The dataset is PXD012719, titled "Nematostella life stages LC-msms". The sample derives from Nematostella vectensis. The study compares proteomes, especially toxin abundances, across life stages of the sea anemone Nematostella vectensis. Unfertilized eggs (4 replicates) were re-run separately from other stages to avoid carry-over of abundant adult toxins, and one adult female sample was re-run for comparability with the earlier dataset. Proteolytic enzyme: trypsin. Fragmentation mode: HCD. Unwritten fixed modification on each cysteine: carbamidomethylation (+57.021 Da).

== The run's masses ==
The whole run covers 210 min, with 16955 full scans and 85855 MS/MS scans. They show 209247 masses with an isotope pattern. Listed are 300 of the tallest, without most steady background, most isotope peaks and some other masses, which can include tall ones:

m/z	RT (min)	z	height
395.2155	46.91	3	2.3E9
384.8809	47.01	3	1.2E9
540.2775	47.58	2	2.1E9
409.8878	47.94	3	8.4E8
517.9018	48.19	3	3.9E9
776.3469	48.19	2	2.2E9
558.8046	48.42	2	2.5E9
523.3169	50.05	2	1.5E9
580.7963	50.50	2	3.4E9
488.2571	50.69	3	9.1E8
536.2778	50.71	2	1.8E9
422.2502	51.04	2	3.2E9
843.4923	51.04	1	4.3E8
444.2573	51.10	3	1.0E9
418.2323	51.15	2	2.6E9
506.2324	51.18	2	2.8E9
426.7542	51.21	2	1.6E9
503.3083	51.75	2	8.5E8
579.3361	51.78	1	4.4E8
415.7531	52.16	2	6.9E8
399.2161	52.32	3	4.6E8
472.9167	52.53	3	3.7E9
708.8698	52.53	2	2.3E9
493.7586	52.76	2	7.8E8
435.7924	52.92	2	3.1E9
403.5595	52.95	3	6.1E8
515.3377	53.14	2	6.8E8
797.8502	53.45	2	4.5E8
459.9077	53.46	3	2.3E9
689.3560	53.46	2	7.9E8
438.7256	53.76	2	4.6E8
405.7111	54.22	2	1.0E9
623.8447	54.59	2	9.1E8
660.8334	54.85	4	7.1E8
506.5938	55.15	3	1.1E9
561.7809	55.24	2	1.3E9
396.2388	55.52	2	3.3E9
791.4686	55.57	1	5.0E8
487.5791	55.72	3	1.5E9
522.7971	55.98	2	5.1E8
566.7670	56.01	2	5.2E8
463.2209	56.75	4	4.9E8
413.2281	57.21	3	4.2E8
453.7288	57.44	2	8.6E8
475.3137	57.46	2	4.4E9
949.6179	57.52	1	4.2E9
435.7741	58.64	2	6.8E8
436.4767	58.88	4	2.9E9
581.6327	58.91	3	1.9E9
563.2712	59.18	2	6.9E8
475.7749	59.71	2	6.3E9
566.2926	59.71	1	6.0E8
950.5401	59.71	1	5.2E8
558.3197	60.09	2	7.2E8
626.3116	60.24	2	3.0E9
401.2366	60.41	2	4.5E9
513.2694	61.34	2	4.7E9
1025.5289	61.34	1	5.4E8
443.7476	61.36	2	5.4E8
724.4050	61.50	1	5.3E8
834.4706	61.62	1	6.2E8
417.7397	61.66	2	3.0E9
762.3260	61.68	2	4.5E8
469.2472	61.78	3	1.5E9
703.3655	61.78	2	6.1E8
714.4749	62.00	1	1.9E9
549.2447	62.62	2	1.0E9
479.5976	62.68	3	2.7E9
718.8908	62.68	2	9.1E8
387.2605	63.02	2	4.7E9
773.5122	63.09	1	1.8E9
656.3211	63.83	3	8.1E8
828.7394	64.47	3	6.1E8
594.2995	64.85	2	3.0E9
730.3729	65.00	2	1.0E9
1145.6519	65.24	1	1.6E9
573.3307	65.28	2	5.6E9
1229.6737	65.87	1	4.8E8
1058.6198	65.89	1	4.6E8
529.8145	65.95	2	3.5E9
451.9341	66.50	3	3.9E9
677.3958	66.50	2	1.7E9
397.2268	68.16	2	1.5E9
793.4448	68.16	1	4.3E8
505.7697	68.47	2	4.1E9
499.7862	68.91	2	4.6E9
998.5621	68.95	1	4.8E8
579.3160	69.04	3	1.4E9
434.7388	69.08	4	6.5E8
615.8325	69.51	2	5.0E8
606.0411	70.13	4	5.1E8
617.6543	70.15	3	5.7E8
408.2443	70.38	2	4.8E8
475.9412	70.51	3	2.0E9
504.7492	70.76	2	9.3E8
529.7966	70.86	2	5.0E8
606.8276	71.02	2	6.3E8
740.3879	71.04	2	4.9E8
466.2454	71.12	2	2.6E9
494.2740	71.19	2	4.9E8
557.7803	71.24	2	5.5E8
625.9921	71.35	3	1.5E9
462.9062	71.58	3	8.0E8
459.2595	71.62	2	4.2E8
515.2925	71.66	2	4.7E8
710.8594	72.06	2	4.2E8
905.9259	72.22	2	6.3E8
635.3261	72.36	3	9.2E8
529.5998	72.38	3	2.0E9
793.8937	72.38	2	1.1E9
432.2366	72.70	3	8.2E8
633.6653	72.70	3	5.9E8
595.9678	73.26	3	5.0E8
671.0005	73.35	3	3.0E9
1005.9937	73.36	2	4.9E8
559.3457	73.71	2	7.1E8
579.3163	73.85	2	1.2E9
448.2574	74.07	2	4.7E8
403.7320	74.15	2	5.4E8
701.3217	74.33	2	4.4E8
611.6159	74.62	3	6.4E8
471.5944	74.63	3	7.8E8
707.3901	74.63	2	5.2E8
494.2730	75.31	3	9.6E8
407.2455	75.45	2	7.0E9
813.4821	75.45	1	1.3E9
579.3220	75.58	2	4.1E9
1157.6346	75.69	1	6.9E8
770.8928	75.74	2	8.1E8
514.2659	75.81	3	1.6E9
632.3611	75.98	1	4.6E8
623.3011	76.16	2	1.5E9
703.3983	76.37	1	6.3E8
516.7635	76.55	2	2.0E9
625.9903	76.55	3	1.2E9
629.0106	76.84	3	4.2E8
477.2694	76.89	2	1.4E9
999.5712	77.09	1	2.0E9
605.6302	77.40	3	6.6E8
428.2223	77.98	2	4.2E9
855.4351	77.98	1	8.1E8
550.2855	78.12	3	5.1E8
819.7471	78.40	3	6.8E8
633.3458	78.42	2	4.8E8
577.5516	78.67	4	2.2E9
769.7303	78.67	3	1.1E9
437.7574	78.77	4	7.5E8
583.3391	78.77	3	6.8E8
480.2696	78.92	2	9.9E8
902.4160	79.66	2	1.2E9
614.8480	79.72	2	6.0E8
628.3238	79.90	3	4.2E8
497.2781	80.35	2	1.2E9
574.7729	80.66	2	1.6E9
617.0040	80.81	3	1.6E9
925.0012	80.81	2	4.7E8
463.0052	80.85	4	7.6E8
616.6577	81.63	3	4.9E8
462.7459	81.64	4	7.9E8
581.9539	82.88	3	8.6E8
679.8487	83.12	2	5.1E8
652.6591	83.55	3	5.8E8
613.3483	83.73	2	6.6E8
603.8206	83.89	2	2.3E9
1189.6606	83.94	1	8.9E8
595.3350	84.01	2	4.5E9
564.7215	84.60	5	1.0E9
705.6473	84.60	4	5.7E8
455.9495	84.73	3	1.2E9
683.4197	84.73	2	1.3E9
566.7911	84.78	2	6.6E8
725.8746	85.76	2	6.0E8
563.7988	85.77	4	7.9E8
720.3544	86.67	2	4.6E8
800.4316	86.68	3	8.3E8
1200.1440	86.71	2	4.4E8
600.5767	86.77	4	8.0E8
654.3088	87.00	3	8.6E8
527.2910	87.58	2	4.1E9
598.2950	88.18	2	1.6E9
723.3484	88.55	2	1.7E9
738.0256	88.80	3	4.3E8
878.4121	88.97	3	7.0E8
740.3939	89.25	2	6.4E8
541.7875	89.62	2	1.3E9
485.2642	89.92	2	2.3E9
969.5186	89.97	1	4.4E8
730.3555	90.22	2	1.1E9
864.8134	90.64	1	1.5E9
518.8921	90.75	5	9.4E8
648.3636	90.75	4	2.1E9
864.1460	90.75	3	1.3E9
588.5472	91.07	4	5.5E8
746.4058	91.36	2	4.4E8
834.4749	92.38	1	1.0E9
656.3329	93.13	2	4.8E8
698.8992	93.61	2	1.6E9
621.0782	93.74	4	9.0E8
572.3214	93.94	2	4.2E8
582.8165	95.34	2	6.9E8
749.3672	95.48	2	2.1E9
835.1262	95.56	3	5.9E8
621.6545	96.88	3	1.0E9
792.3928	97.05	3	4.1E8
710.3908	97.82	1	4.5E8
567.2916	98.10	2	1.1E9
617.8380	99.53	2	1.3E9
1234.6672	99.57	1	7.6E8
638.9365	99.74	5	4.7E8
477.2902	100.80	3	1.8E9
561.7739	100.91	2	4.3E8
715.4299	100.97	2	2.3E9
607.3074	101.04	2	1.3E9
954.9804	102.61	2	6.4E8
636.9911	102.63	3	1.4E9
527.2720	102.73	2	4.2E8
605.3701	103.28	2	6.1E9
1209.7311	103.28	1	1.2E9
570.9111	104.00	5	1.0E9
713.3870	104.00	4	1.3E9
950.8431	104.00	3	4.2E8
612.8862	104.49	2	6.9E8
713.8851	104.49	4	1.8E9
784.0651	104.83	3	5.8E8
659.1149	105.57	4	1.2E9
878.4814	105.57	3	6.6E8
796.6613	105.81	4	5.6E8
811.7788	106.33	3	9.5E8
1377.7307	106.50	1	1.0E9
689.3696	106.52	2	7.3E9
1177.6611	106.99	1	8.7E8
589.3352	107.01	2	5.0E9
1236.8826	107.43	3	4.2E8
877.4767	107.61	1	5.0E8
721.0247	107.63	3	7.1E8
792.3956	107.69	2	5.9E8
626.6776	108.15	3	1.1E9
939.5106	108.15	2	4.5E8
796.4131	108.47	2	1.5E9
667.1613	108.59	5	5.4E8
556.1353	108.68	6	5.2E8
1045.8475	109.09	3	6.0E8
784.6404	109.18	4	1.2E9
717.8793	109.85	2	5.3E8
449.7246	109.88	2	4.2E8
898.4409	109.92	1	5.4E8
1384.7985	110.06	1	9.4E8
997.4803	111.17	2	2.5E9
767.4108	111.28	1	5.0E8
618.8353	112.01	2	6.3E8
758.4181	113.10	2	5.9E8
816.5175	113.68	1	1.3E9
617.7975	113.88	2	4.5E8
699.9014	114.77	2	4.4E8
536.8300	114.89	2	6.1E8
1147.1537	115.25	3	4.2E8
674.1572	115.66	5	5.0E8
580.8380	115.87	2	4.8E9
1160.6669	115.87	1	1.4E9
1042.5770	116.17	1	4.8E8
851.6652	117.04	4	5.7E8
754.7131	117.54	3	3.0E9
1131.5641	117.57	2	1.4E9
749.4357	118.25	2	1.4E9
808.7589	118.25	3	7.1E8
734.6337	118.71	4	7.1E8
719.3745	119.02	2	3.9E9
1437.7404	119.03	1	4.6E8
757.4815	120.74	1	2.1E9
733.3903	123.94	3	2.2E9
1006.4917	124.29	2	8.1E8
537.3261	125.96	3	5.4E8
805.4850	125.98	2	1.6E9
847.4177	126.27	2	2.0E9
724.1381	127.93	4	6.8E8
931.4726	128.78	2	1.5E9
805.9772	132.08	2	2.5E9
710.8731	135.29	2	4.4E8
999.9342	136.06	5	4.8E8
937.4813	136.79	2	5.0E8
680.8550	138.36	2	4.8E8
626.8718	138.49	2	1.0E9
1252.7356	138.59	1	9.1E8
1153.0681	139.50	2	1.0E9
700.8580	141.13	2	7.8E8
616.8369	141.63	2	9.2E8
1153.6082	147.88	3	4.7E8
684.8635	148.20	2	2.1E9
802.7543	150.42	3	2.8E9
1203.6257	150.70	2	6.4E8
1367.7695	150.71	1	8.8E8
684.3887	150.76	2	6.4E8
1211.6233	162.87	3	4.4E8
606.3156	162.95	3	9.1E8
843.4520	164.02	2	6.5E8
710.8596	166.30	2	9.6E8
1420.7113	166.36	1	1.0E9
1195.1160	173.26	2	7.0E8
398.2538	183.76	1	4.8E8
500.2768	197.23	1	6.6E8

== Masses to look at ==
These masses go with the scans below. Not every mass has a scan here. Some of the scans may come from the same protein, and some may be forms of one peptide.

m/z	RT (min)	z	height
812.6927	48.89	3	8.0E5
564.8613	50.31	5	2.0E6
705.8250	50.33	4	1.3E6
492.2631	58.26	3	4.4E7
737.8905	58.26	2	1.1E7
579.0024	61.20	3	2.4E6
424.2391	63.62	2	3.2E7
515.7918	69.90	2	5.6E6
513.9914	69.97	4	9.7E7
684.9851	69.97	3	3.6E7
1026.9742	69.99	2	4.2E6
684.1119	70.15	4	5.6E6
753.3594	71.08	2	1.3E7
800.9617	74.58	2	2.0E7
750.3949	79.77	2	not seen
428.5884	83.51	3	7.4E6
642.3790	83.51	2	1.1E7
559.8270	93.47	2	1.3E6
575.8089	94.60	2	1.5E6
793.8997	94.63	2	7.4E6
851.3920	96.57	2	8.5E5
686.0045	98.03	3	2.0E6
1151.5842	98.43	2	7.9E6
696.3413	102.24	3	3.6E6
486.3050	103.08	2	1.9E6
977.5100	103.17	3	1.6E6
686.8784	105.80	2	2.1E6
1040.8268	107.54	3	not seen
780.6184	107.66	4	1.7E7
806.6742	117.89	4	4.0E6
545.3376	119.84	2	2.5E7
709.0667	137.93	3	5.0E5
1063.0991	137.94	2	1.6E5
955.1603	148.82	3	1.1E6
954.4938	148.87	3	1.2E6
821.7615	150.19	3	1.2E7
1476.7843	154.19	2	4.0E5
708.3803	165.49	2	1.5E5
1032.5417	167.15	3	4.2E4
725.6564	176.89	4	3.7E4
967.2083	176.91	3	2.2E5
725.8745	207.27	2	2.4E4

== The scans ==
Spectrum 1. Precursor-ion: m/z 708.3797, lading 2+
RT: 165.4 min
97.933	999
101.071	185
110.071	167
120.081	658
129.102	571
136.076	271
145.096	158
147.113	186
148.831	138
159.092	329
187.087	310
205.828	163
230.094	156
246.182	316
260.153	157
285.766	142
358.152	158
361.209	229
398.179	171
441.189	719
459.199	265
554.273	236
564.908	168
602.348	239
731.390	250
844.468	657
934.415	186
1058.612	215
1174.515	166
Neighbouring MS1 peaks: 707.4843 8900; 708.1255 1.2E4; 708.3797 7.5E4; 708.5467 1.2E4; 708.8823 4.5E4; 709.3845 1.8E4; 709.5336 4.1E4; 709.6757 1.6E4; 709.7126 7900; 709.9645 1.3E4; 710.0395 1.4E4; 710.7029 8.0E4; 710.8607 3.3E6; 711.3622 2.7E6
Identified fragments:
  441.189 b3-H2O
  129.102 y1-H2O
  159.092 W immonium
  246.182 y2
  459.199 b3
  731.390 y7
  602.348 y6
  554.273 b4-H2O
  361.209 y3
  1058.612 y10
  147.113 y1
  101.071 Q immonium
  358.152 b2
  230.094 b1
Interpretation: [+43.0058]-WQTLIEAAVDVK
Conf.: fairly confident
Protein: Small ribosomal subunit protein eS1 (v1g242621, A7S3J7)

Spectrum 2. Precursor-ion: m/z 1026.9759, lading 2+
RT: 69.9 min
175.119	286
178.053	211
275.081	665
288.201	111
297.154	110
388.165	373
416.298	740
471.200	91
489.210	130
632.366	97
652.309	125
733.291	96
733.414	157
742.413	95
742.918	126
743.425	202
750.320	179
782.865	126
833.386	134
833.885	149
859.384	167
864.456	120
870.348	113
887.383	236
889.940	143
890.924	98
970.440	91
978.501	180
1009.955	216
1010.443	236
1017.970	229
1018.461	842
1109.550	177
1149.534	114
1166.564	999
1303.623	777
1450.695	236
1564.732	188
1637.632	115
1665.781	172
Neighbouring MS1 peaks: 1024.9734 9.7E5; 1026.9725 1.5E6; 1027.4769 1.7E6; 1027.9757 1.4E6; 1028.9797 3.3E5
Identified fragments:
  1166.564 y10
  1018.461 precursor-NH3++
  1303.623 y11
  416.298 y3
  275.081 b2
  388.165 b3
  175.119 y1
  887.383 b7
  1450.695 y12
  1017.970 precursor-H2O++
  1564.732 y13
  978.501 y8
  750.320 b6
  1109.550 y9
  1665.781 y14
  859.384 a7
  733.414 y6
  833.885 y14++ isotope
  889.940 y15++
  833.386 y14++
  489.210 b4
  782.865 y13++
  652.309 y11++
  864.456 y7
  1637.632 b14
  1149.534 y10-NH3
  870.348 b7-NH3
  288.201 y2
  632.366 y5
  733.291 b6-NH3
  471.200 b4-H2O
Interpretation: NCLTNFHGMNMTTDKLR
Conf.: confident
Protein: Small ribosomal subunit protein eS1 (v1g242621, A7S3J7)

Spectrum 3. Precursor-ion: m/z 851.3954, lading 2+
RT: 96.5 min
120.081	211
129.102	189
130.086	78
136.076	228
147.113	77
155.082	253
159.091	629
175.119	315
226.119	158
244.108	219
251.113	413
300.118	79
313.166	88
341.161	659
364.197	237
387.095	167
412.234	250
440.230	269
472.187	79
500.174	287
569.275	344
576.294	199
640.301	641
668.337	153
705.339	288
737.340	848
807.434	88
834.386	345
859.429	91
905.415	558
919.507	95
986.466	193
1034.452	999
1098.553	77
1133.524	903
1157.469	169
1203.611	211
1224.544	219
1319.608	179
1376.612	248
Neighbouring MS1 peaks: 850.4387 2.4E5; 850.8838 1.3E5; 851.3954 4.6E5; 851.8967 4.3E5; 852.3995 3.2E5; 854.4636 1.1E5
Identified fragments:
  1034.452 y8
  1133.524 y9
  737.340 y12++
  341.161 PGW internal
  159.091 W immonium
  905.415 y7
  834.386 y6
  569.275 b5
  175.119 y1
  705.339 y5
  440.230 PGWV internal
  155.082 PG internal
  1376.612 y11
  244.108 GW internal
  576.294 y4
  1319.608 y10
  668.337 b6
Interpretation: LDPGWVEAEELCQR
Conf.: confident
Protein: Tetratricopeptide repeat protein 5 OB fold domain-containing protein (NEMVEDRAFT_v1g240124, A7RRB4)

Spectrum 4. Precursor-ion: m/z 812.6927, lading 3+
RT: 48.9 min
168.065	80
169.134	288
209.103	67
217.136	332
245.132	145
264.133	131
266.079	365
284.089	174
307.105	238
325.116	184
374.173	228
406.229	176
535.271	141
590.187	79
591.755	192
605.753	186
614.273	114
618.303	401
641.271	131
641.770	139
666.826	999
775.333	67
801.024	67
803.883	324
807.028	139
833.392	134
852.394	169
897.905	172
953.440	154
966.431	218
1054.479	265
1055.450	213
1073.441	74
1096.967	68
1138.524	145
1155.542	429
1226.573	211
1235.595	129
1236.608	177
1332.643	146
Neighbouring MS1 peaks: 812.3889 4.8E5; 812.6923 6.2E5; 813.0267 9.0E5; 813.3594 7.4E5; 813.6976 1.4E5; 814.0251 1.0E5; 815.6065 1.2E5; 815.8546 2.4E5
Identified fragments:
  1155.542 y11
  217.136 a2
  1054.479 y10
  374.173 b3
  966.431 y19++
  1226.573 y12
  605.753 b11++
  406.229 y4
  897.905 y18++
  852.394 y8
  953.440 y9
  245.132 b2
  535.271 y5
  641.770 b12++ isotope
  641.271 b12++
  1073.441 b10
  209.103 HA internal
Interpretation: LMEMHGEASSHATTTTTDETGTK
Conf.: confident
Protein: Small ribosomal subunit protein eS1 (v1g242621, A7S3J7)

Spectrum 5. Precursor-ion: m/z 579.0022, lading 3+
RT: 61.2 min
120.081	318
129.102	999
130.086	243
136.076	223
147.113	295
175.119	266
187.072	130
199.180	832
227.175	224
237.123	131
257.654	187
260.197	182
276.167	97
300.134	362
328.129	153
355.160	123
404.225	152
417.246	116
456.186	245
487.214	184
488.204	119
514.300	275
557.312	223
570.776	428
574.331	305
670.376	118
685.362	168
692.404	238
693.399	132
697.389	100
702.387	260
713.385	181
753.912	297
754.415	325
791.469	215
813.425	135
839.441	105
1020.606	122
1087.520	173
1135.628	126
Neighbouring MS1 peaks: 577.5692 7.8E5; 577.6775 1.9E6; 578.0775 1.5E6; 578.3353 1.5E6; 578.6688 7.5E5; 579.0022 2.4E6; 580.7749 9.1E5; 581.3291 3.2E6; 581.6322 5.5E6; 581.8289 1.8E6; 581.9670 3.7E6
Identified fragments: nothing assigned
Interpretation: unknown

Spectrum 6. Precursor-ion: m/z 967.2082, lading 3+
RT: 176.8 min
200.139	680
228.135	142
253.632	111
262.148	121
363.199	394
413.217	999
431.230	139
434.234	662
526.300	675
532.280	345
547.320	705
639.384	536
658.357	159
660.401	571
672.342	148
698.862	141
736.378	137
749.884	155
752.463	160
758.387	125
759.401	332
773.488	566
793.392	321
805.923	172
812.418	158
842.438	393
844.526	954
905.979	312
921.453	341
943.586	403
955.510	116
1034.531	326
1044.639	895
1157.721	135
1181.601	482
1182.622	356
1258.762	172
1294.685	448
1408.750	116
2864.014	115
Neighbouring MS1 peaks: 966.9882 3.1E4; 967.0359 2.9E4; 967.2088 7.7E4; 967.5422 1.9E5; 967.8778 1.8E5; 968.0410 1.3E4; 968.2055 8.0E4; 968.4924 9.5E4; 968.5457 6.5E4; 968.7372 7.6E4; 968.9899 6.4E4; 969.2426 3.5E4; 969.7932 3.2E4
Identified fragments:
  844.526 y8
  1044.639 y10
  547.320 y5
  200.139 a2
  434.234 y4
  660.401 y6
  773.488 y7
  943.586 y9
  363.199 y3
  759.401 b7
  1258.762 y12
  658.357 b6
  228.135 b2
  431.230 PLGY internal
  1157.721 y11
  262.148 y2
Interpretation: NIPLGYTPNVLTDATATLTVALLLATSR
Conf.: confident
Protein: Glyoxylate reductase/hydroxypyruvate reductase (NEMVEDRAFT_v1g159915, A7RL06)

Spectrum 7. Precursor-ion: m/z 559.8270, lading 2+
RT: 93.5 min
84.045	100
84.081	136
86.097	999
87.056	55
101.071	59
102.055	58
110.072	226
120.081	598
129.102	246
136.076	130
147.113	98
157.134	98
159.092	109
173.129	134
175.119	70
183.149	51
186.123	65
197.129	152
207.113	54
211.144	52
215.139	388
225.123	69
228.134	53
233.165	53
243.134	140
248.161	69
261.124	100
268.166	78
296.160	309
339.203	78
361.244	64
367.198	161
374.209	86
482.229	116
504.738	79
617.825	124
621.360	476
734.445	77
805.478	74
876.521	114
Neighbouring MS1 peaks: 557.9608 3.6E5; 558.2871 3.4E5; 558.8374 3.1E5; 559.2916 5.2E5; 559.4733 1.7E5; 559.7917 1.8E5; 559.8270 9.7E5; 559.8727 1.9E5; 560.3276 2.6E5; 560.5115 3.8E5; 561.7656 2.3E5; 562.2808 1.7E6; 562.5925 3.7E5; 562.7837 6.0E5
Identified fragments:
  86.097 L/I immonium
  621.360 y5
  215.139 a2
  296.160 b3-H2O
  129.102 y1-H2O
  367.198 b4-H2O
  243.134 b2
  84.081 K-NH3 immonium
  136.076 Y immonium
  876.521 y8
  84.045 E-H2O immonium
  261.124 PY internal
  147.113 y1
  374.209 IPY internal
  734.445 y6
  805.478 y7
  248.161 y2
  225.123 b2-H2O
  361.244 y3
  102.055 a1
  211.144 IP internal
  183.149 IP-CO internal
Interpretation: ELAAIPYLTK
Conf.: confident
Protein: acylaminoacyl-peptidase (NEMVEDRAFT_v1g167135, A7S6Q1)

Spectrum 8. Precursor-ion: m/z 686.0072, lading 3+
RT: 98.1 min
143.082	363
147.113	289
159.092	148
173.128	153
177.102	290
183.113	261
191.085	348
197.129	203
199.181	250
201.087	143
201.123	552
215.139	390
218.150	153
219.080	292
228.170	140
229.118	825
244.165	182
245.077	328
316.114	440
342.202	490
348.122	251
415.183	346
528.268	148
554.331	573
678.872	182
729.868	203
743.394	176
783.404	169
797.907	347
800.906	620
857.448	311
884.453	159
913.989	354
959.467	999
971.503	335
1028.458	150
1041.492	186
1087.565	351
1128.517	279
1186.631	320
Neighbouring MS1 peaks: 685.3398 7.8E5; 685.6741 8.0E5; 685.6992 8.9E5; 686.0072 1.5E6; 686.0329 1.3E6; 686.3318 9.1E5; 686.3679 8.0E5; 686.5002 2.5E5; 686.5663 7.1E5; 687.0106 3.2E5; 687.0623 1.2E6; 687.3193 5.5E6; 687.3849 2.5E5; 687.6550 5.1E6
Identified fragments:
  554.331 y6
  191.085 a2
  797.907 y15++
  219.080 b2
  147.113 y1
  1128.517 b10
  348.122 b3
Interpretation: SMEIPRPMEGLMEPPGVGK picked at isotope +1
Conf.: fairly confident
Protein: Splicing factor U2AF subunit (NEMVEDRAFT_v1g228171, A7RJT7)

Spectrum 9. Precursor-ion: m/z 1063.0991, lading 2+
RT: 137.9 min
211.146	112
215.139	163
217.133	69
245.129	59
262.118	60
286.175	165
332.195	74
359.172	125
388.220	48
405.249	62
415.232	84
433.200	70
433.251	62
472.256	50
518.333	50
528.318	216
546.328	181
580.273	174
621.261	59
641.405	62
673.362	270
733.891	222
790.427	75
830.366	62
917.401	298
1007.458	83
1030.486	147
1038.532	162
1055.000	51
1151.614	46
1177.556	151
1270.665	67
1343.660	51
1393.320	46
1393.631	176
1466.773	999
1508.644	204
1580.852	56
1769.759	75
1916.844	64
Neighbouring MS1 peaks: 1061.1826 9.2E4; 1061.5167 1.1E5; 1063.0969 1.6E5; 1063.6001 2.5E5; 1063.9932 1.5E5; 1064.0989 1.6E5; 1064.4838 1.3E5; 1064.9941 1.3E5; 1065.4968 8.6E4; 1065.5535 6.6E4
Identified fragments:
  1466.773 y13
  673.362 y6
  733.891 y13++
  528.318 b5-H2O
  546.328 b5
  286.175 b3
  215.139 b2
  1038.532 y9
  211.146 LP internal
  415.232 b4-H2O
  790.427 y14++
  332.195 LAF internal
  641.405 b6-H2O
  518.333 a5
  1151.614 y10
Interpretation: TLAFLLPAFLHIDGQELAR
Conf.: fairly confident
Protein: RNA helicase (NEMVEDRAFT_v1g21616, A7S9G4)

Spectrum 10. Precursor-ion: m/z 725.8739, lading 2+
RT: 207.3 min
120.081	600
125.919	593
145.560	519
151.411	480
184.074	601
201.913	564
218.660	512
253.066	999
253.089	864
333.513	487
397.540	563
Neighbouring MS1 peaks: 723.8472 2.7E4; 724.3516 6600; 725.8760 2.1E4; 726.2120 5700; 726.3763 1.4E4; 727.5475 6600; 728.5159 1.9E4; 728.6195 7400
Identified fragments: nothing assigned
Interpretation: no peptide assigned

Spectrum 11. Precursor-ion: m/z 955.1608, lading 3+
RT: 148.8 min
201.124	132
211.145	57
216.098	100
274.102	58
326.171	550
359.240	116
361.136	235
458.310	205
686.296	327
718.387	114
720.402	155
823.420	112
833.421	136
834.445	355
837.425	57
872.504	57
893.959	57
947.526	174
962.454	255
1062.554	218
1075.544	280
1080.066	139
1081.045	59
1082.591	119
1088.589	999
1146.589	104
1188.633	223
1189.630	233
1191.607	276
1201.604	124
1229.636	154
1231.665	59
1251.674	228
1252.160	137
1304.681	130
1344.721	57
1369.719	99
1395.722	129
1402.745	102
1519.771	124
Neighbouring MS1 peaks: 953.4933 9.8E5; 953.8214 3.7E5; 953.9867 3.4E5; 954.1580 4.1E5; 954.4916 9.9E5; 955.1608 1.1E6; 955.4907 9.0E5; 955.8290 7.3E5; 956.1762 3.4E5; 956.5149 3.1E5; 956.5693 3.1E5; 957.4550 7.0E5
Identified fragments:
  1088.589 y19++
  326.171 DPL internal
  834.445 y7
  686.296 b7
  1191.607 y10
  361.136 b4
  1062.554 y9
  458.310 y4
  947.526 y8
  720.402 y6
  1080.066 y19-NH3++
  201.124 LS internal
  1304.681 y11
  1519.771 y13
  216.098 SQ internal
  274.102 TGD internal
  211.145 PL internal
Interpretation: STGDPLDPPVHLLSQLEDINFDAVLR picked at isotope +2
Conf.: fairly confident
Protein: Nucleoside diphosphate kinase-like domain-containing protein (NEMVEDRAFT_v1g220197, A7T003)

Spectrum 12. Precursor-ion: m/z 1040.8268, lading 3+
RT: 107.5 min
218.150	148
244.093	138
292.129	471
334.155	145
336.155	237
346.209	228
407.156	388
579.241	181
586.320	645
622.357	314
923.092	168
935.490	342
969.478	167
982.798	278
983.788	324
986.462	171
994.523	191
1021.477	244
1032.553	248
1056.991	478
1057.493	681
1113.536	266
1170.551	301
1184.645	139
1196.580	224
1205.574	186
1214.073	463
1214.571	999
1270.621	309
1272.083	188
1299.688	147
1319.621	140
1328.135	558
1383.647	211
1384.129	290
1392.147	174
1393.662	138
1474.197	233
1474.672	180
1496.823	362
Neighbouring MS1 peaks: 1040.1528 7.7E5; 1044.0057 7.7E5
Identified fragments:
  1214.571 y21++ isotope
  1057.493 y18++ isotope
  1328.135 y23++
  1056.991 y18++
  292.129 YQ internal
  1214.073 y21++
  407.156 YQD internal
  622.357 y5
  1270.621 y22++
  1170.551 y20++
  982.798 y25+++
  1113.536 y19++
  1021.477 y17++
  336.155 b3
  346.209 y3
  1196.580 y10
  1383.647 y24-NH3++
  994.523 y8
  579.241 b5
  1392.147 y24++
  218.150 y2
  1319.621 y23-NH3++
  244.093 QD internal
Interpretation: TAYQDLSNLAAECEKDLSDKEDYIQAK picked at isotope +2
Conf.: confident
Protein: Tubulin-specific chaperone A (NEMVEDRAFT_v1g184658, A7S1Y3)

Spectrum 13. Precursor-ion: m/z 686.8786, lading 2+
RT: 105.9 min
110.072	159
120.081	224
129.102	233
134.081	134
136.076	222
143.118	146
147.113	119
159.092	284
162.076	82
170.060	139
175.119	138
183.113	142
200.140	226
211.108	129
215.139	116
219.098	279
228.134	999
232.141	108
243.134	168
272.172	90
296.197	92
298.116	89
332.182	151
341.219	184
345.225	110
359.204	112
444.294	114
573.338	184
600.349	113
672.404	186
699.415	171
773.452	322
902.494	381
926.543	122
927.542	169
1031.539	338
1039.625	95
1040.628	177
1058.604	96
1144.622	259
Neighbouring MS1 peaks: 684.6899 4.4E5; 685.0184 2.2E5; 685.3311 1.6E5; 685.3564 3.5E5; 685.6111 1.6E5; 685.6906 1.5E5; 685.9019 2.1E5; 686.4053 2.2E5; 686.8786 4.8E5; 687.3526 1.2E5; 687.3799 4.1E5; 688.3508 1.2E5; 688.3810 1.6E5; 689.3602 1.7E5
Identified fragments:
  228.134 b2
  902.494 y8
  1031.539 y9
  773.452 y7
  1144.622 y10
  200.140 a2
  672.404 y6
  573.338 y5
  341.219 b3
  243.134 LE internal
  175.119 y1
  211.108 b2-NH3
  215.139 LE-CO internal
  444.294 y4
  345.225 y3
  232.141 y2
Interpretation: INLEETVEVLGR picked at isotope +1
Conf.: fairly confident
Protein: Oxysterol-binding protein (NEMVEDRAFT_v1g163524, A7RWH9)

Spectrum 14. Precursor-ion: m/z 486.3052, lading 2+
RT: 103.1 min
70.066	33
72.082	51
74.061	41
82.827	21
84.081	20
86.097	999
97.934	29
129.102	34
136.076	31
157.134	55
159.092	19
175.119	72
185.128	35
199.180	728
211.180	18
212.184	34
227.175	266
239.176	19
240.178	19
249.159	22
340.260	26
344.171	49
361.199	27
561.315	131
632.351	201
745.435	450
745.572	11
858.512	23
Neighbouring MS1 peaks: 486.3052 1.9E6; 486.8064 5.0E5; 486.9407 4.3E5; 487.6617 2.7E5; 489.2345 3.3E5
Identified fragments:
  86.097 L/I immonium
  199.180 a2
  745.435 y6
  227.175 b2
  632.351 y5
  561.315 y4
  175.119 y1
  157.134 LA-CO internal
  344.171 y2-NH3
  185.128 LA internal
  361.199 y2
  340.260 b3
  858.512 y7
  159.092 W immonium
Interpretation: LILASIWR
Conf.: confident
Protein: acylaminoacyl-peptidase (NEMVEDRAFT_v1g167135, A7S6Q1)

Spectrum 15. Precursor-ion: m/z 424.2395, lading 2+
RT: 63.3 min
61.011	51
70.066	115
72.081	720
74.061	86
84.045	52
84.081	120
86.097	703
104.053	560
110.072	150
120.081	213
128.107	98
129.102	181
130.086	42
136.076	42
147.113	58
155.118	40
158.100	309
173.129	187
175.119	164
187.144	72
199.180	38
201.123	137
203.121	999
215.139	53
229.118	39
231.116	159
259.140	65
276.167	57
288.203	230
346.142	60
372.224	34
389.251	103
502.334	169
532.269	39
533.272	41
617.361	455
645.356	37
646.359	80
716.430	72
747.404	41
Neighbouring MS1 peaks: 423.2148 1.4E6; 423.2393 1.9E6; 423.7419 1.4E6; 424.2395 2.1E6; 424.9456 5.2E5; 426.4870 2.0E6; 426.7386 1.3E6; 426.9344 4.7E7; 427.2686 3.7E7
Identified fragments:
  203.121 a2
  72.081 V immonium
  86.097 L/I immonium
  104.053 M immonium
  617.361 y5
  502.334 y4
  175.119 y1
  231.116 b2
  201.123 DI-CO internal
  389.251 y3
  74.061 T immonium
  187.144 IT-CO internal
  716.430 y6
  259.140 y2-NH3
  346.142 b3
  276.167 y2
  215.139 IT internal
  229.118 DI internal
  372.224 y3-NH3
Interpretation: MVDIITR
Conf.: confident
Protein: Small ribosomal subunit protein eS1 (v1g242621, A7S3J7)

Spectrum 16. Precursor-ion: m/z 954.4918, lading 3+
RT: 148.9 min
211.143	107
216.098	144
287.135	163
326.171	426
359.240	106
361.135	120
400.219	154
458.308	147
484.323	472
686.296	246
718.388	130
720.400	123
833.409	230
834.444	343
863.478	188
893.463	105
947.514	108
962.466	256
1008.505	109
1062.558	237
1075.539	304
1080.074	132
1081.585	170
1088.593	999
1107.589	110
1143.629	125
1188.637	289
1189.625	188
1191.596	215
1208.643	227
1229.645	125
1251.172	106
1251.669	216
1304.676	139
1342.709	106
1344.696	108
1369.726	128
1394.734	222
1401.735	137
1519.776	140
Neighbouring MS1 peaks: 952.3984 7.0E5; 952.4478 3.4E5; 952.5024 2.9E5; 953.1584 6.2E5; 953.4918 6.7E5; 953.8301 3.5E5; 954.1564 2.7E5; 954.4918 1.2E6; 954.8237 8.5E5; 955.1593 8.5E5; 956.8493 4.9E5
Identified fragments:
  1088.593 y19++
  326.171 DPL internal
  834.444 y7
  686.296 b7
  1062.558 y9
  1251.669 y22++ isotope
  1191.596 y10
  458.308 y4
  1519.776 y13
  1304.676 y11
  1080.074 y19-NH3++
  720.400 y6
  361.135 b4
  947.514 y8
  1251.172 y22++
  1342.709 b13
Interpretation: STGDPLDPPVHLLSQLEDINFDAVLR
Conf.: fairly confident
Protein: Nucleoside diphosphate kinase-like domain-containing protein (NEMVEDRAFT_v1g220197, A7T003)

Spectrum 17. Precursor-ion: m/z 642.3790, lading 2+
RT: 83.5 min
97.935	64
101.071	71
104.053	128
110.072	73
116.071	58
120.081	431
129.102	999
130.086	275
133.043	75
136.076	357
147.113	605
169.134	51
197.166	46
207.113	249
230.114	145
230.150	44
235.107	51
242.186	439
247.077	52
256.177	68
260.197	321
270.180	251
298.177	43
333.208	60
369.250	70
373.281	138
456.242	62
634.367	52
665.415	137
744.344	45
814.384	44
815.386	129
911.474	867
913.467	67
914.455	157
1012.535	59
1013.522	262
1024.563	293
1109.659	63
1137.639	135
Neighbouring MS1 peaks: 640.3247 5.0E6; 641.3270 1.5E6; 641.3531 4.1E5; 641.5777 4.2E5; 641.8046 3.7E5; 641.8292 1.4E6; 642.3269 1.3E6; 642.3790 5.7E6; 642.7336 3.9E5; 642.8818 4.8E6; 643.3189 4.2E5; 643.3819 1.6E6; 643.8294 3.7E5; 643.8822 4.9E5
Identified fragments:
  129.102 y1-H2O
  911.474 b8
  147.113 y1
  242.186 y2-H2O
  260.197 y2
  1024.563 b9
  130.086 y1-NH3
  373.281 y3
  665.415 b6
  1137.639 b10
  104.053 M immonium
  101.071 Q immonium
  256.177 b2
  456.242 b8++
  333.208 b6++
  247.077 MD internal
Interpretation: RVPQLAMDILK
Conf.: confident
Protein: Glyoxylate reductase/hydroxypyruvate reductase (NEMVEDRAFT_v1g159915, A7RL06)

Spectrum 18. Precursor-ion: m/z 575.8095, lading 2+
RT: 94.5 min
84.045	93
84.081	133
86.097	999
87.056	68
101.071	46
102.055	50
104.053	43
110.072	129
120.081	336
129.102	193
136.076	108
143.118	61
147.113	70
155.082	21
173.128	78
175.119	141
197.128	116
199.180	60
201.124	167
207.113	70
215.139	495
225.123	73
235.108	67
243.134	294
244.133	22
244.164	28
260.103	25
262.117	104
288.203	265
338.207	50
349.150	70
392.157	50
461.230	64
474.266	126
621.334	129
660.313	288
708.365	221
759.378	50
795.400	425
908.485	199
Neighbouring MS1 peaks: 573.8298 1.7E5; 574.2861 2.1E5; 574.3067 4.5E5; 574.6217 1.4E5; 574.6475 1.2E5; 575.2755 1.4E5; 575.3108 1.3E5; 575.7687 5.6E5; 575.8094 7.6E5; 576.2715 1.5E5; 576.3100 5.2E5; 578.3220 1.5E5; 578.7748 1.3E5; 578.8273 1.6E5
Identified fragments:
  86.097 L/I immonium
  215.139 a2
  795.400 y7
  120.081 F immonium
  243.134 b2
  288.203 y2
  708.365 y6
  908.485 y8
  201.124 LS internal
  175.119 y1
  621.334 y5
  474.266 y4
  84.045 E-H2O immonium
  173.128 LS-CO internal
  225.123 b2-H2O
  207.113 SF-CO internal
  235.108 SF internal
  102.055 a1
  338.207 b3-H2O
Interpretation: ELLSSFGELR
Conf.: confident
Protein: Splicing factor U2AF subunit (NEMVEDRAFT_v1g228171, A7RJT7)

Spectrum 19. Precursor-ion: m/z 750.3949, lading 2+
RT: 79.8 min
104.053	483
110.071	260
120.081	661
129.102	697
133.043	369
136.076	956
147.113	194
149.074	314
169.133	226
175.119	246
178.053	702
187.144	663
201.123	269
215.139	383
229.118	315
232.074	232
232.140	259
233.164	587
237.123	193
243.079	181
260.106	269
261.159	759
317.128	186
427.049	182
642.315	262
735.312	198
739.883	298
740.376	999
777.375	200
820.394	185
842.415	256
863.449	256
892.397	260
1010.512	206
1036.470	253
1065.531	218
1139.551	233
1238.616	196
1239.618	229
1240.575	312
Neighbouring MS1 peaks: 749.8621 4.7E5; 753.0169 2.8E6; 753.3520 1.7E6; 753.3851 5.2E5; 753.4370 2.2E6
Identified fragments:
  261.159 b2
  129.102 y1-H2O
  120.081 F immonium
  233.164 a2
  863.449 y8
  1139.551 y10
  1239.618 y11 isotope
  1010.512 y9
  1238.616 y11
  147.113 y1
Interpretation: IFVEFSSIDDAKK picked at isotope +1
Conf.: fairly confident
Protein: Splicing factor U2AF subunit (NEMVEDRAFT_v1g228171, A7RJT7)

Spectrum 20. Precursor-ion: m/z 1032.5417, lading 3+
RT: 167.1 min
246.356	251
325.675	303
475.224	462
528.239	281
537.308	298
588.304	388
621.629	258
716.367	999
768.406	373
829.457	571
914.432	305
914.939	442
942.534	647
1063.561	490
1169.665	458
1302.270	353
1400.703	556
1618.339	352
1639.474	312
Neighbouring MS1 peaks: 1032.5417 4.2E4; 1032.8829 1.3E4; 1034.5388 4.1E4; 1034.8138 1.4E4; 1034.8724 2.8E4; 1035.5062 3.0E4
Identified fragments: nothing assigned
Interpretation: no confident match

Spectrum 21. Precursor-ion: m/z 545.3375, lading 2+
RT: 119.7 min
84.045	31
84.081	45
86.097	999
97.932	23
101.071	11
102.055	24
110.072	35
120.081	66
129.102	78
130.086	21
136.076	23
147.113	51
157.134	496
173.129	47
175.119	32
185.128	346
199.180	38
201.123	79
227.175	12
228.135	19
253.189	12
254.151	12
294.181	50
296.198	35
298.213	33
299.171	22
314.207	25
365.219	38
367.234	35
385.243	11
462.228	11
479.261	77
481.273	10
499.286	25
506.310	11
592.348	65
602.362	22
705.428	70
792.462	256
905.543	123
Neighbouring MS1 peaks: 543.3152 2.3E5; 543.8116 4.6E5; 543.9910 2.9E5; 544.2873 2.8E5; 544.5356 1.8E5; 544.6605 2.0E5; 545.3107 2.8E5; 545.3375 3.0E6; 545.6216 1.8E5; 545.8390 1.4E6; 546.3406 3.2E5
Identified fragments: nothing assigned
Interpretation: unassigned

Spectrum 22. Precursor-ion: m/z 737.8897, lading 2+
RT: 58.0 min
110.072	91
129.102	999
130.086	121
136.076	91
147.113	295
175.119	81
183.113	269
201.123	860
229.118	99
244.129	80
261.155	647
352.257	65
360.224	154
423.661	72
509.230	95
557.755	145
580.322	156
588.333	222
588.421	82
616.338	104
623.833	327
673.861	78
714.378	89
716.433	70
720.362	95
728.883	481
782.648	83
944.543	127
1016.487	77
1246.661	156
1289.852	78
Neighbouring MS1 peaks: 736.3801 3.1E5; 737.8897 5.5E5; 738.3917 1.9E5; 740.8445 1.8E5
Identified fragments:
  129.102 y1-H2O
  201.123 a2
  261.155 y2
  728.883 precursor-H2O++
  623.833 y11++
  147.113 y1
  588.333 y5
  580.322 y10++
  1246.661 y11
  360.224 y3
  944.543 y8
  130.086 y1-NH3
  229.118 b2
  244.129 y2-NH3
  1016.487 b9
  716.433 y6
Interpretation: EVSTNDLKEVVNK
Conf.: confident
Protein: Small ribosomal subunit protein eS1 (v1g242621, A7S3J7)

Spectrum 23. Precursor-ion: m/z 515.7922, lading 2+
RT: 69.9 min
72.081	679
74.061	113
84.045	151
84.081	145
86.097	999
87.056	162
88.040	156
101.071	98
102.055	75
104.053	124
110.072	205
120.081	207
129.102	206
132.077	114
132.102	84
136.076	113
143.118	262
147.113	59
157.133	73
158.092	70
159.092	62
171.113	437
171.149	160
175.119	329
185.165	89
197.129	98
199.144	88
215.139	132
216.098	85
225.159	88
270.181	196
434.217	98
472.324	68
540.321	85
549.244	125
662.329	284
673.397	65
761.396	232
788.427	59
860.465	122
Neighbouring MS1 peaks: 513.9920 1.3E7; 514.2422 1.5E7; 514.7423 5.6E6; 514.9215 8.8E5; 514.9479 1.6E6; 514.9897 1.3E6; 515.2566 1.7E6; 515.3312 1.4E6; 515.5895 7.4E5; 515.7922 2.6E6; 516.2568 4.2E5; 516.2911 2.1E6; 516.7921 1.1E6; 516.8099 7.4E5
Identified fragments:
  86.097 L/I immonium
  72.081 V immonium
  171.113 b2
  175.119 y1
  662.329 y5
  143.118 a2
  761.396 y6
  270.181 b3
  171.149 VV-CO internal
  88.040 D immonium
  84.045 Q-NH3 immonium
  549.244 y4
  104.053 M immonium
  860.465 y7
  434.217 y3
  101.071 Q immonium
  199.144 VV internal
  158.092 y1-NH3
Interpretation: VAVVLDQMR
Conf.: fairly confident
Protein: ADP-dependent glucokinase (NEMVEDRAFT_v1g230488, A7SLP2)

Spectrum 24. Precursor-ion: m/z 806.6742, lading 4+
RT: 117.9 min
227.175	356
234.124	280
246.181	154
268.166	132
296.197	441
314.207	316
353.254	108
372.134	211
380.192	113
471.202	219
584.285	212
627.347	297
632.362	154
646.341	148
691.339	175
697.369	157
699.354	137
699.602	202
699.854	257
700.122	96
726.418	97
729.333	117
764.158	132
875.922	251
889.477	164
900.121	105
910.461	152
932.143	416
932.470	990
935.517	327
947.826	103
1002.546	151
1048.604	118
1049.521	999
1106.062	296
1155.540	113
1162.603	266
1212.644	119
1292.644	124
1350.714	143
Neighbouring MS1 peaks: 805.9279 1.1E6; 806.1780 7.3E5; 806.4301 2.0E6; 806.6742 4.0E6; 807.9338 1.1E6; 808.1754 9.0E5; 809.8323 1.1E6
Identified fragments:
  1049.521 y20++
  932.470 y18++
  296.197 b3-H2O
  227.175 b2
  314.207 b3
  1106.062 y21++
  1162.603 y22++
  875.922 y17++
  584.285 y17+++
  646.341 y12++
  900.121 y25+++
Interpretation: LLSLPN[+0.9840]CVILPHIGSAEDATRTEMATLAAR picked at isotope +2
Conf.: tentative
Other candidates: LLSLPNCVILPHIGSAEDATRTEMATLAAR picked at isotope +3 [doubtful]
The extra dalton could be deamidation or an isotope peak.
Protein: Glyoxylate reductase/hydroxypyruvate reductase (NEMVEDRAFT_v1g159915, A7RL06)

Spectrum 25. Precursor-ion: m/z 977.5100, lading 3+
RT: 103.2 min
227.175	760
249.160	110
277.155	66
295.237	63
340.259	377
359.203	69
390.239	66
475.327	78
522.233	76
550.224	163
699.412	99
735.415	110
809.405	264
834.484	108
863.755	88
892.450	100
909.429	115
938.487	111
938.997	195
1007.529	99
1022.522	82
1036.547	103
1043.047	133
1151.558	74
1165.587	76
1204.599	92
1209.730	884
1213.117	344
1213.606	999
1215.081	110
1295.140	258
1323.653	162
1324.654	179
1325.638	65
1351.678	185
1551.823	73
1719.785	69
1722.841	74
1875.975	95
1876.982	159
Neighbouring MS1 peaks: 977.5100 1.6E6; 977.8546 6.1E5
Identified fragments:
  227.175 b2
  340.259 b3
  1213.117 y22++
  938.997 y17++ isotope
  1324.654 y12 isotope
  550.224 PEDAH internal
  1323.653 y12
  1876.982 y17 isotope
  938.487 y17++
  735.415 y6
  834.484 y7
  1036.547 y9
  1875.975 y17
  1204.599 y22-NH3++
  1165.587 y10
  359.203 y6-H2O++
  390.239 LLY internal
Interpretation: LLLYPEDAHPLDKVGTESDVFVNTVR picked at isotope +3
Conf.: fairly confident
Protein: acylaminoacyl-peptidase (NEMVEDRAFT_v1g167135, A7S6Q1)

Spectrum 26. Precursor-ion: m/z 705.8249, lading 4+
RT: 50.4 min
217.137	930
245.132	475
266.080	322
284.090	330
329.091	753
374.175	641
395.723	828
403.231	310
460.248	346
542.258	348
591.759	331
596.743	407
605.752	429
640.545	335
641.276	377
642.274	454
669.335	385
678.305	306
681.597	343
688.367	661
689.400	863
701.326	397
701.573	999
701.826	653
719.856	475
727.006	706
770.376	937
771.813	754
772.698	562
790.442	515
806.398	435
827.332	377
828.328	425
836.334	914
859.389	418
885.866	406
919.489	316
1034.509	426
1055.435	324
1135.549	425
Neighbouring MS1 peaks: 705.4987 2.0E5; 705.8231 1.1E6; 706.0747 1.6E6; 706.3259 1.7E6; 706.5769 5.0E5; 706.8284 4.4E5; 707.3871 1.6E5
Against scan 4, the neutral mass is about 384.21 Da heavier. Shared peaks include scan 4's b2, b3, b11++ and b12++. Shifted by that mass: scan 4's y4 to 790.442 (y7 here), y5 to 919.489 (y8 here).
Identified fragments:
  701.573 precursor-NH3++++
  770.376 y14++
  217.137 a2
  689.400 y6
  395.723 y7++
  727.006 y21+++
  701.826 precursor-NH3++++ isotope
  374.175 b3
  772.698 y22+++
  790.442 y7
  245.132 b2
  719.856 y13++
  642.274 b5
  605.752 b11++
  1034.509 y9
  828.328 b7
  1135.549 y10
  859.389 y24+++
  596.743 b11-H2O++
  701.326 precursor-H2O++++
  669.335 y12++
  641.276 b12++
  460.248 y8++
  1055.435 b10-H2O
  919.489 y8
  403.231 y3
Interpretation: LMEMHGEASSHATTTTTDETGTKIDR
Conf.: confident
Protein: Small ribosomal subunit protein eS1 (v1g242621, A7S3J7)

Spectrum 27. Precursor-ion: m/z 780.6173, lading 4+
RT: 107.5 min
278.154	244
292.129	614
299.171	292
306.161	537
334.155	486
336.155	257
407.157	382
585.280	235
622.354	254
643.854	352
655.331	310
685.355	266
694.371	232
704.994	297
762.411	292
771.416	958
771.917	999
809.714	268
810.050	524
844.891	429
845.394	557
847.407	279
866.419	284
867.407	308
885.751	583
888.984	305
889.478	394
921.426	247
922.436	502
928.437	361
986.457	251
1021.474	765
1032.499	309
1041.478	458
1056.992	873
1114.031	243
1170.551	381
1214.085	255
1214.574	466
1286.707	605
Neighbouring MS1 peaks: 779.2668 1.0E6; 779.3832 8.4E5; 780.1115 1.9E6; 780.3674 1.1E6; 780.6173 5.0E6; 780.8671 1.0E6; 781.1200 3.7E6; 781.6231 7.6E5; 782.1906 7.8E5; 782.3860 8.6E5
Identified fragments:
  1056.992 y18++
  1021.474 y17++
  885.751 y23+++
  810.050 y21+++ isotope
  407.157 YQD internal
  1170.551 y20++
  928.437 y24+++
  655.331 y11++
  704.994 y18+++
  299.171 NLA internal
  866.419 y7
  847.407 y22+++
  809.714 y21+++
  336.155 b3
  622.354 y5
  921.426 y15++
Interpretation: TAYQDLSNLAAECEKDLSDKEDYIQAK picked at isotope +1
Conf.: fairly confident
Protein: Tubulin-specific chaperone A (NEMVEDRAFT_v1g184658, A7S1Y3)

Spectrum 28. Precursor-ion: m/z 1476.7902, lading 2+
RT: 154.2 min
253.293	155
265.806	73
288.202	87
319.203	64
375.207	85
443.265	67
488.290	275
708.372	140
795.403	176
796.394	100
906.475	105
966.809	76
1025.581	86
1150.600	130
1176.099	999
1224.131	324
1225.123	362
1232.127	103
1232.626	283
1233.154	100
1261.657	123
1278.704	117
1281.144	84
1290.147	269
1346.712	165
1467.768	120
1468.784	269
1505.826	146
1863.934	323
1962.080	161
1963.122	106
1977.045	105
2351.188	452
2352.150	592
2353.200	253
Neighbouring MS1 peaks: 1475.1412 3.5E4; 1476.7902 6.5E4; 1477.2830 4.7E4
Identified fragments:
  1176.099 y20++
  2351.188 y20
  1224.131 y21-NH3++
  1863.934 y16
  1232.626 y21++
  488.290 b5
  795.403 y7
  1505.826 y13
  708.372 y6
  1150.600 y10
  1261.657 y11-NH3
  1467.768 precursor-NH3++
  1278.704 y11
  1977.045 y17
  288.202 y2
  1281.144 y23-NH3++
Interpretation: IFIGGLPNYLNEDQVKELLSSFGELR picked at isotope +1
Conf.: fairly confident
Protein: Splicing factor U2AF subunit (NEMVEDRAFT_v1g228171, A7RJT7)

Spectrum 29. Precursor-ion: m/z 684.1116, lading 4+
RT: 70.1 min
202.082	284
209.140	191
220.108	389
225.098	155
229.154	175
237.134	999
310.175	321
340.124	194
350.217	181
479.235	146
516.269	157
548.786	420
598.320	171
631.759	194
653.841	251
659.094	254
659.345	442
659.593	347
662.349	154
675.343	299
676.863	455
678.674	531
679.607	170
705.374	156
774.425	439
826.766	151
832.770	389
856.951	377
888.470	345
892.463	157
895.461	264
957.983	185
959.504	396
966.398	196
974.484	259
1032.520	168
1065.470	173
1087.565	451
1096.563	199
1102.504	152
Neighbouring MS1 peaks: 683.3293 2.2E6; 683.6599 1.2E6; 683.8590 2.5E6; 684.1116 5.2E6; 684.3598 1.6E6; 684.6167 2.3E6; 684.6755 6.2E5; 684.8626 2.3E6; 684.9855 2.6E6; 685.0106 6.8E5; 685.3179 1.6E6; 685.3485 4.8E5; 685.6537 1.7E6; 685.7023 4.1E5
Identified fragments:
  679.607 precursor-H2O++++
  1032.520 y8
Interpretation: LLFENGEGVVLKECINWLSSRNR
Conf.: tentative

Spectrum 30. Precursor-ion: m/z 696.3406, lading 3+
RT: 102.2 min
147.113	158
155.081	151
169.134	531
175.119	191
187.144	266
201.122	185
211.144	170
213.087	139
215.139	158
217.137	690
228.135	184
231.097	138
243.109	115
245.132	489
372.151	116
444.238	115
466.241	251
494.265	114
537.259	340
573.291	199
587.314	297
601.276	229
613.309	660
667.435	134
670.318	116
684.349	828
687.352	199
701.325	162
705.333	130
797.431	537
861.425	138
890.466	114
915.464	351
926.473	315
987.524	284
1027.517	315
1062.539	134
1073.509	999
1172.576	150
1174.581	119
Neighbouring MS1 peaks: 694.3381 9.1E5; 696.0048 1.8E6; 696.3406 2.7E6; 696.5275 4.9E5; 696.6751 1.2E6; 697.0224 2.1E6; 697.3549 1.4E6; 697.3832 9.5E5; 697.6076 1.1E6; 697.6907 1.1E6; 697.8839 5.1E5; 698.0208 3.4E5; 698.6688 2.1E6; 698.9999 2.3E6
Identified fragments:
  1073.509 y9
  217.137 a2
  245.132 b2
  537.259 y9++
  601.276 y5
  201.122 y2-NH3
  147.113 y1
  1172.576 y10
  861.425 y7
  372.151 NQE internal
Interpretation: IMVQANQEVPDFLHDMAK picked at isotope +1
Conf.: fairly confident
Protein: RNA helicase (NEMVEDRAFT_v1g21616, A7S9G4)

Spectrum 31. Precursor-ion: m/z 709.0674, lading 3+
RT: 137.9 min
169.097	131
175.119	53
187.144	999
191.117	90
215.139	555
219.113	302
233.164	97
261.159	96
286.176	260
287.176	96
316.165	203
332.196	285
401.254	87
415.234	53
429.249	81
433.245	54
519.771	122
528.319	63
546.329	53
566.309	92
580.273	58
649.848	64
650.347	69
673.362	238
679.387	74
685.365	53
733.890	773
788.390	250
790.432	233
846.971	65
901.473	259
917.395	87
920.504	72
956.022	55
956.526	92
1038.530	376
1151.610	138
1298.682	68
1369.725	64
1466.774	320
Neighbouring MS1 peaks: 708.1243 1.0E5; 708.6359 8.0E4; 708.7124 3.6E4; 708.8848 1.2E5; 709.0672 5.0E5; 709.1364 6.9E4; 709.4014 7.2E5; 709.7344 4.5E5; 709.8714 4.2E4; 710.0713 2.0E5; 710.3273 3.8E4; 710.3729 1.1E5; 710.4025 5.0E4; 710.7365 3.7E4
The same neutral mass as scan 9, in a different charge state and at about the same time. Recurring here: scan 9's b3, b5, y6, y9, y10, y13, y13++ and y14++.
Identified fragments:
  187.144 a2
  733.890 y13++
  215.139 b2
  1038.530 y9
  1466.774 y13
  219.113 AF internal
  332.196 LAF internal
  286.176 b3
  901.473 y8
  788.390 y7
  673.362 y6
  790.432 y14++
  316.165 PAF internal
  1151.610 y10
  169.097 PA internal
  519.771 y9++
  233.164 FL-CO internal
  261.159 FL internal
  566.309 PAFLH internal
  956.526 y17++ isotope
  191.117 AF-CO internal
  429.249 LPAF internal
  920.504 y16++
  650.347 y11++ isotope
  1298.682 y11
  846.971 y15++
  649.848 y11++
  1369.725 y12
  528.319 b5-H2O
  956.022 y17++
  433.245 b4
  415.234 b4-H2O
  546.329 b5
  175.119 y1
  685.365 y12++
Interpretation: TLAFLLPAFLHIDGQELAR
Conf.: confident
Protein: RNA helicase (NEMVEDRAFT_v1g21616, A7S9G4)

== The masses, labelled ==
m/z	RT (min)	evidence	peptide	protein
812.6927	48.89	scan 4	LMEMHGEASSHATTTTTDETGTK	v1g242621
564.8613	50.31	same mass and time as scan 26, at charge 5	LMEMHGEASSHATTTTTDETGTKIDR	v1g242621
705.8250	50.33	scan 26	LMEMHGEASSHATTTTTDETGTKIDR	v1g242621
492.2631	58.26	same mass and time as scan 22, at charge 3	EVSTNDLKEVVNK	v1g242621
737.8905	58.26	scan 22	EVSTNDLKEVVNK	v1g242621
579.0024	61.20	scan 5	not assigned	-
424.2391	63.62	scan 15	MVDIITR	v1g242621
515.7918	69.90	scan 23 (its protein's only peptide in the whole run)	VAVVLDQMR	ADP-dependent glucokinase (A7SLP2) (rests on one peptide)
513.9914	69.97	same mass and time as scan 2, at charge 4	NCLTNFHGMNMTTDKLR	v1g242621
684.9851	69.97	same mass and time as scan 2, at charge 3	NCLTNFHGMNMTTDKLR	v1g242621
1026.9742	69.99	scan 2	NCLTNFHGMNMTTDKLR	v1g242621
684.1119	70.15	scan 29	LLFENGEGVVLKECINWLSSRNR (only a guess)	-
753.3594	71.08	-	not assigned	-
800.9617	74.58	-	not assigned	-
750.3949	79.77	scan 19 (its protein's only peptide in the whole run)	IFVEFSSIDDAKK picked at isotope +1	Splicing factor U2AF subunit (A7RJT7) (rests on one peptide)
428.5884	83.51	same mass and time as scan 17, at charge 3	RVPQLAMDILK	Glyoxylate reductase/hydroxypyruvate reductase (A7RL06)
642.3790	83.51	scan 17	RVPQLAMDILK	Glyoxylate reductase/hydroxypyruvate reductase (A7RL06)
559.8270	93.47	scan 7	ELAAIPYLTK	acylaminoacyl-peptidase (A7S6Q1)
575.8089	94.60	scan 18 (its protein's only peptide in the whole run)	ELLSSFGELR	Splicing factor U2AF subunit (A7RJT7) (rests on one peptide)
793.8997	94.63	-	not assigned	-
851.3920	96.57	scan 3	LDPGWVEAEELCQR	Tetratricopeptide repeat protein 5 OB fold domain-containing protein (A7RRB4)
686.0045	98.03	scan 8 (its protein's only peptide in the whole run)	SMEIPRPMEGLMEPPGVGK picked at isotope +1	Splicing factor U2AF subunit (A7RJT7) (rests on one peptide)
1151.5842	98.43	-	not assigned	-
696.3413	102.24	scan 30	IMVQANQEVPDFLHDMAK picked at isotope +1	RNA helicase (A7S9G4)
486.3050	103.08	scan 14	LILASIWR	acylaminoacyl-peptidase (A7S6Q1)
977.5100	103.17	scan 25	LLLYPEDAHPLDKVGTESDVFVNTVR picked at isotope +3	acylaminoacyl-peptidase (A7S6Q1)
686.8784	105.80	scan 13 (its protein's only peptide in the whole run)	INLEETVEVLGR picked at isotope +1	Oxysterol-binding protein (A7RWH9) (rests on one peptide)
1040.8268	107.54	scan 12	TAYQDLSNLAAECEKDLSDKEDYIQAK picked at isotope +2	Tubulin-specific chaperone A (A7S1Y3)
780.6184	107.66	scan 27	TAYQDLSNLAAECEKDLSDKEDYIQAK picked at isotope +1	Tubulin-specific chaperone A (A7S1Y3)
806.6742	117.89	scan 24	LLSLPN[+0.9840]CVILPHIGSAEDATRTEMATLAAR picked at isotope +2 (uncertain)	Glyoxylate reductase/hydroxypyruvate reductase (A7RL06)
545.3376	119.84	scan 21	not assigned	-
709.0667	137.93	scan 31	TLAFLLPAFLHIDGQELAR	RNA helicase (A7S9G4)
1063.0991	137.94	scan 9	TLAFLLPAFLHIDGQELAR	RNA helicase (A7S9G4)
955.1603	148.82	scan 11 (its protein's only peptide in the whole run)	STGDPLDPPVHLLSQLEDINFDAVLR picked at isotope +2	Nucleoside diphosphate kinase-like domain-containing protein (A7T003) (rests on one peptide)
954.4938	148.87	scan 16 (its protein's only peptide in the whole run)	STGDPLDPPVHLLSQLEDINFDAVLR	Nucleoside diphosphate kinase-like domain-containing protein (A7T003) (rests on one peptide)
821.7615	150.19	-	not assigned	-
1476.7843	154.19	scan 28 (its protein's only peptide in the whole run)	IFIGGLPNYLNEDQVKELLSSFGELR picked at isotope +1	Splicing factor U2AF subunit (A7RJT7) (rests on one peptide)
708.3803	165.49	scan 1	[+43.0058]-WQTLIEAAVDVK	v1g242621
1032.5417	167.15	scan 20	not assigned	-
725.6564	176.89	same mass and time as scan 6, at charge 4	NIPLGYTPNVLTDATATLTVALLLATSR	Glyoxylate reductase/hydroxypyruvate reductase (A7RL06)
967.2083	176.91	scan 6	NIPLGYTPNVLTDATATLTVALLLATSR	Glyoxylate reductase/hydroxypyruvate reductase (A7RL06)
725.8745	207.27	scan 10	not assigned	-

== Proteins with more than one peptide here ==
- Scans 1, 2, 4, 15, 22 and 26: 6 peptides of Small ribosomal subunit protein eS1 (v1g242621, A7S3J7). These scans cover residues 94-110, 116-127, 167-186 and 227-252 of its 263 residues.
- Scans 6, 17 and 24: 3 peptides of Glyoxylate reductase/hydroxypyruvate reductase (NEMVEDRAFT_v1g159915, A7RL06). These scans cover residues 30-40, 113-140 and 298-327 of its 344 residues.
- Scans 7, 14 and 25: 3 peptides of acylaminoacyl-peptidase (NEMVEDRAFT_v1g167135, A7S6Q1). These scans cover residues 23-32, 371-378 and 693-718 of its 725 residues.
- Scans 8, 18, 19 and 28: 4 peptides of Splicing factor U2AF subunit (NEMVEDRAFT_v1g228171, A7RJT7). These scans cover residues 118-143 and 270-301 of its 332 residues.
- Scans 9, 30 and 31: 2 peptides of RNA helicase (NEMVEDRAFT_v1g21616, A7S9G4). These scans cover residues 75-93 and 406-423 of its 426 residues.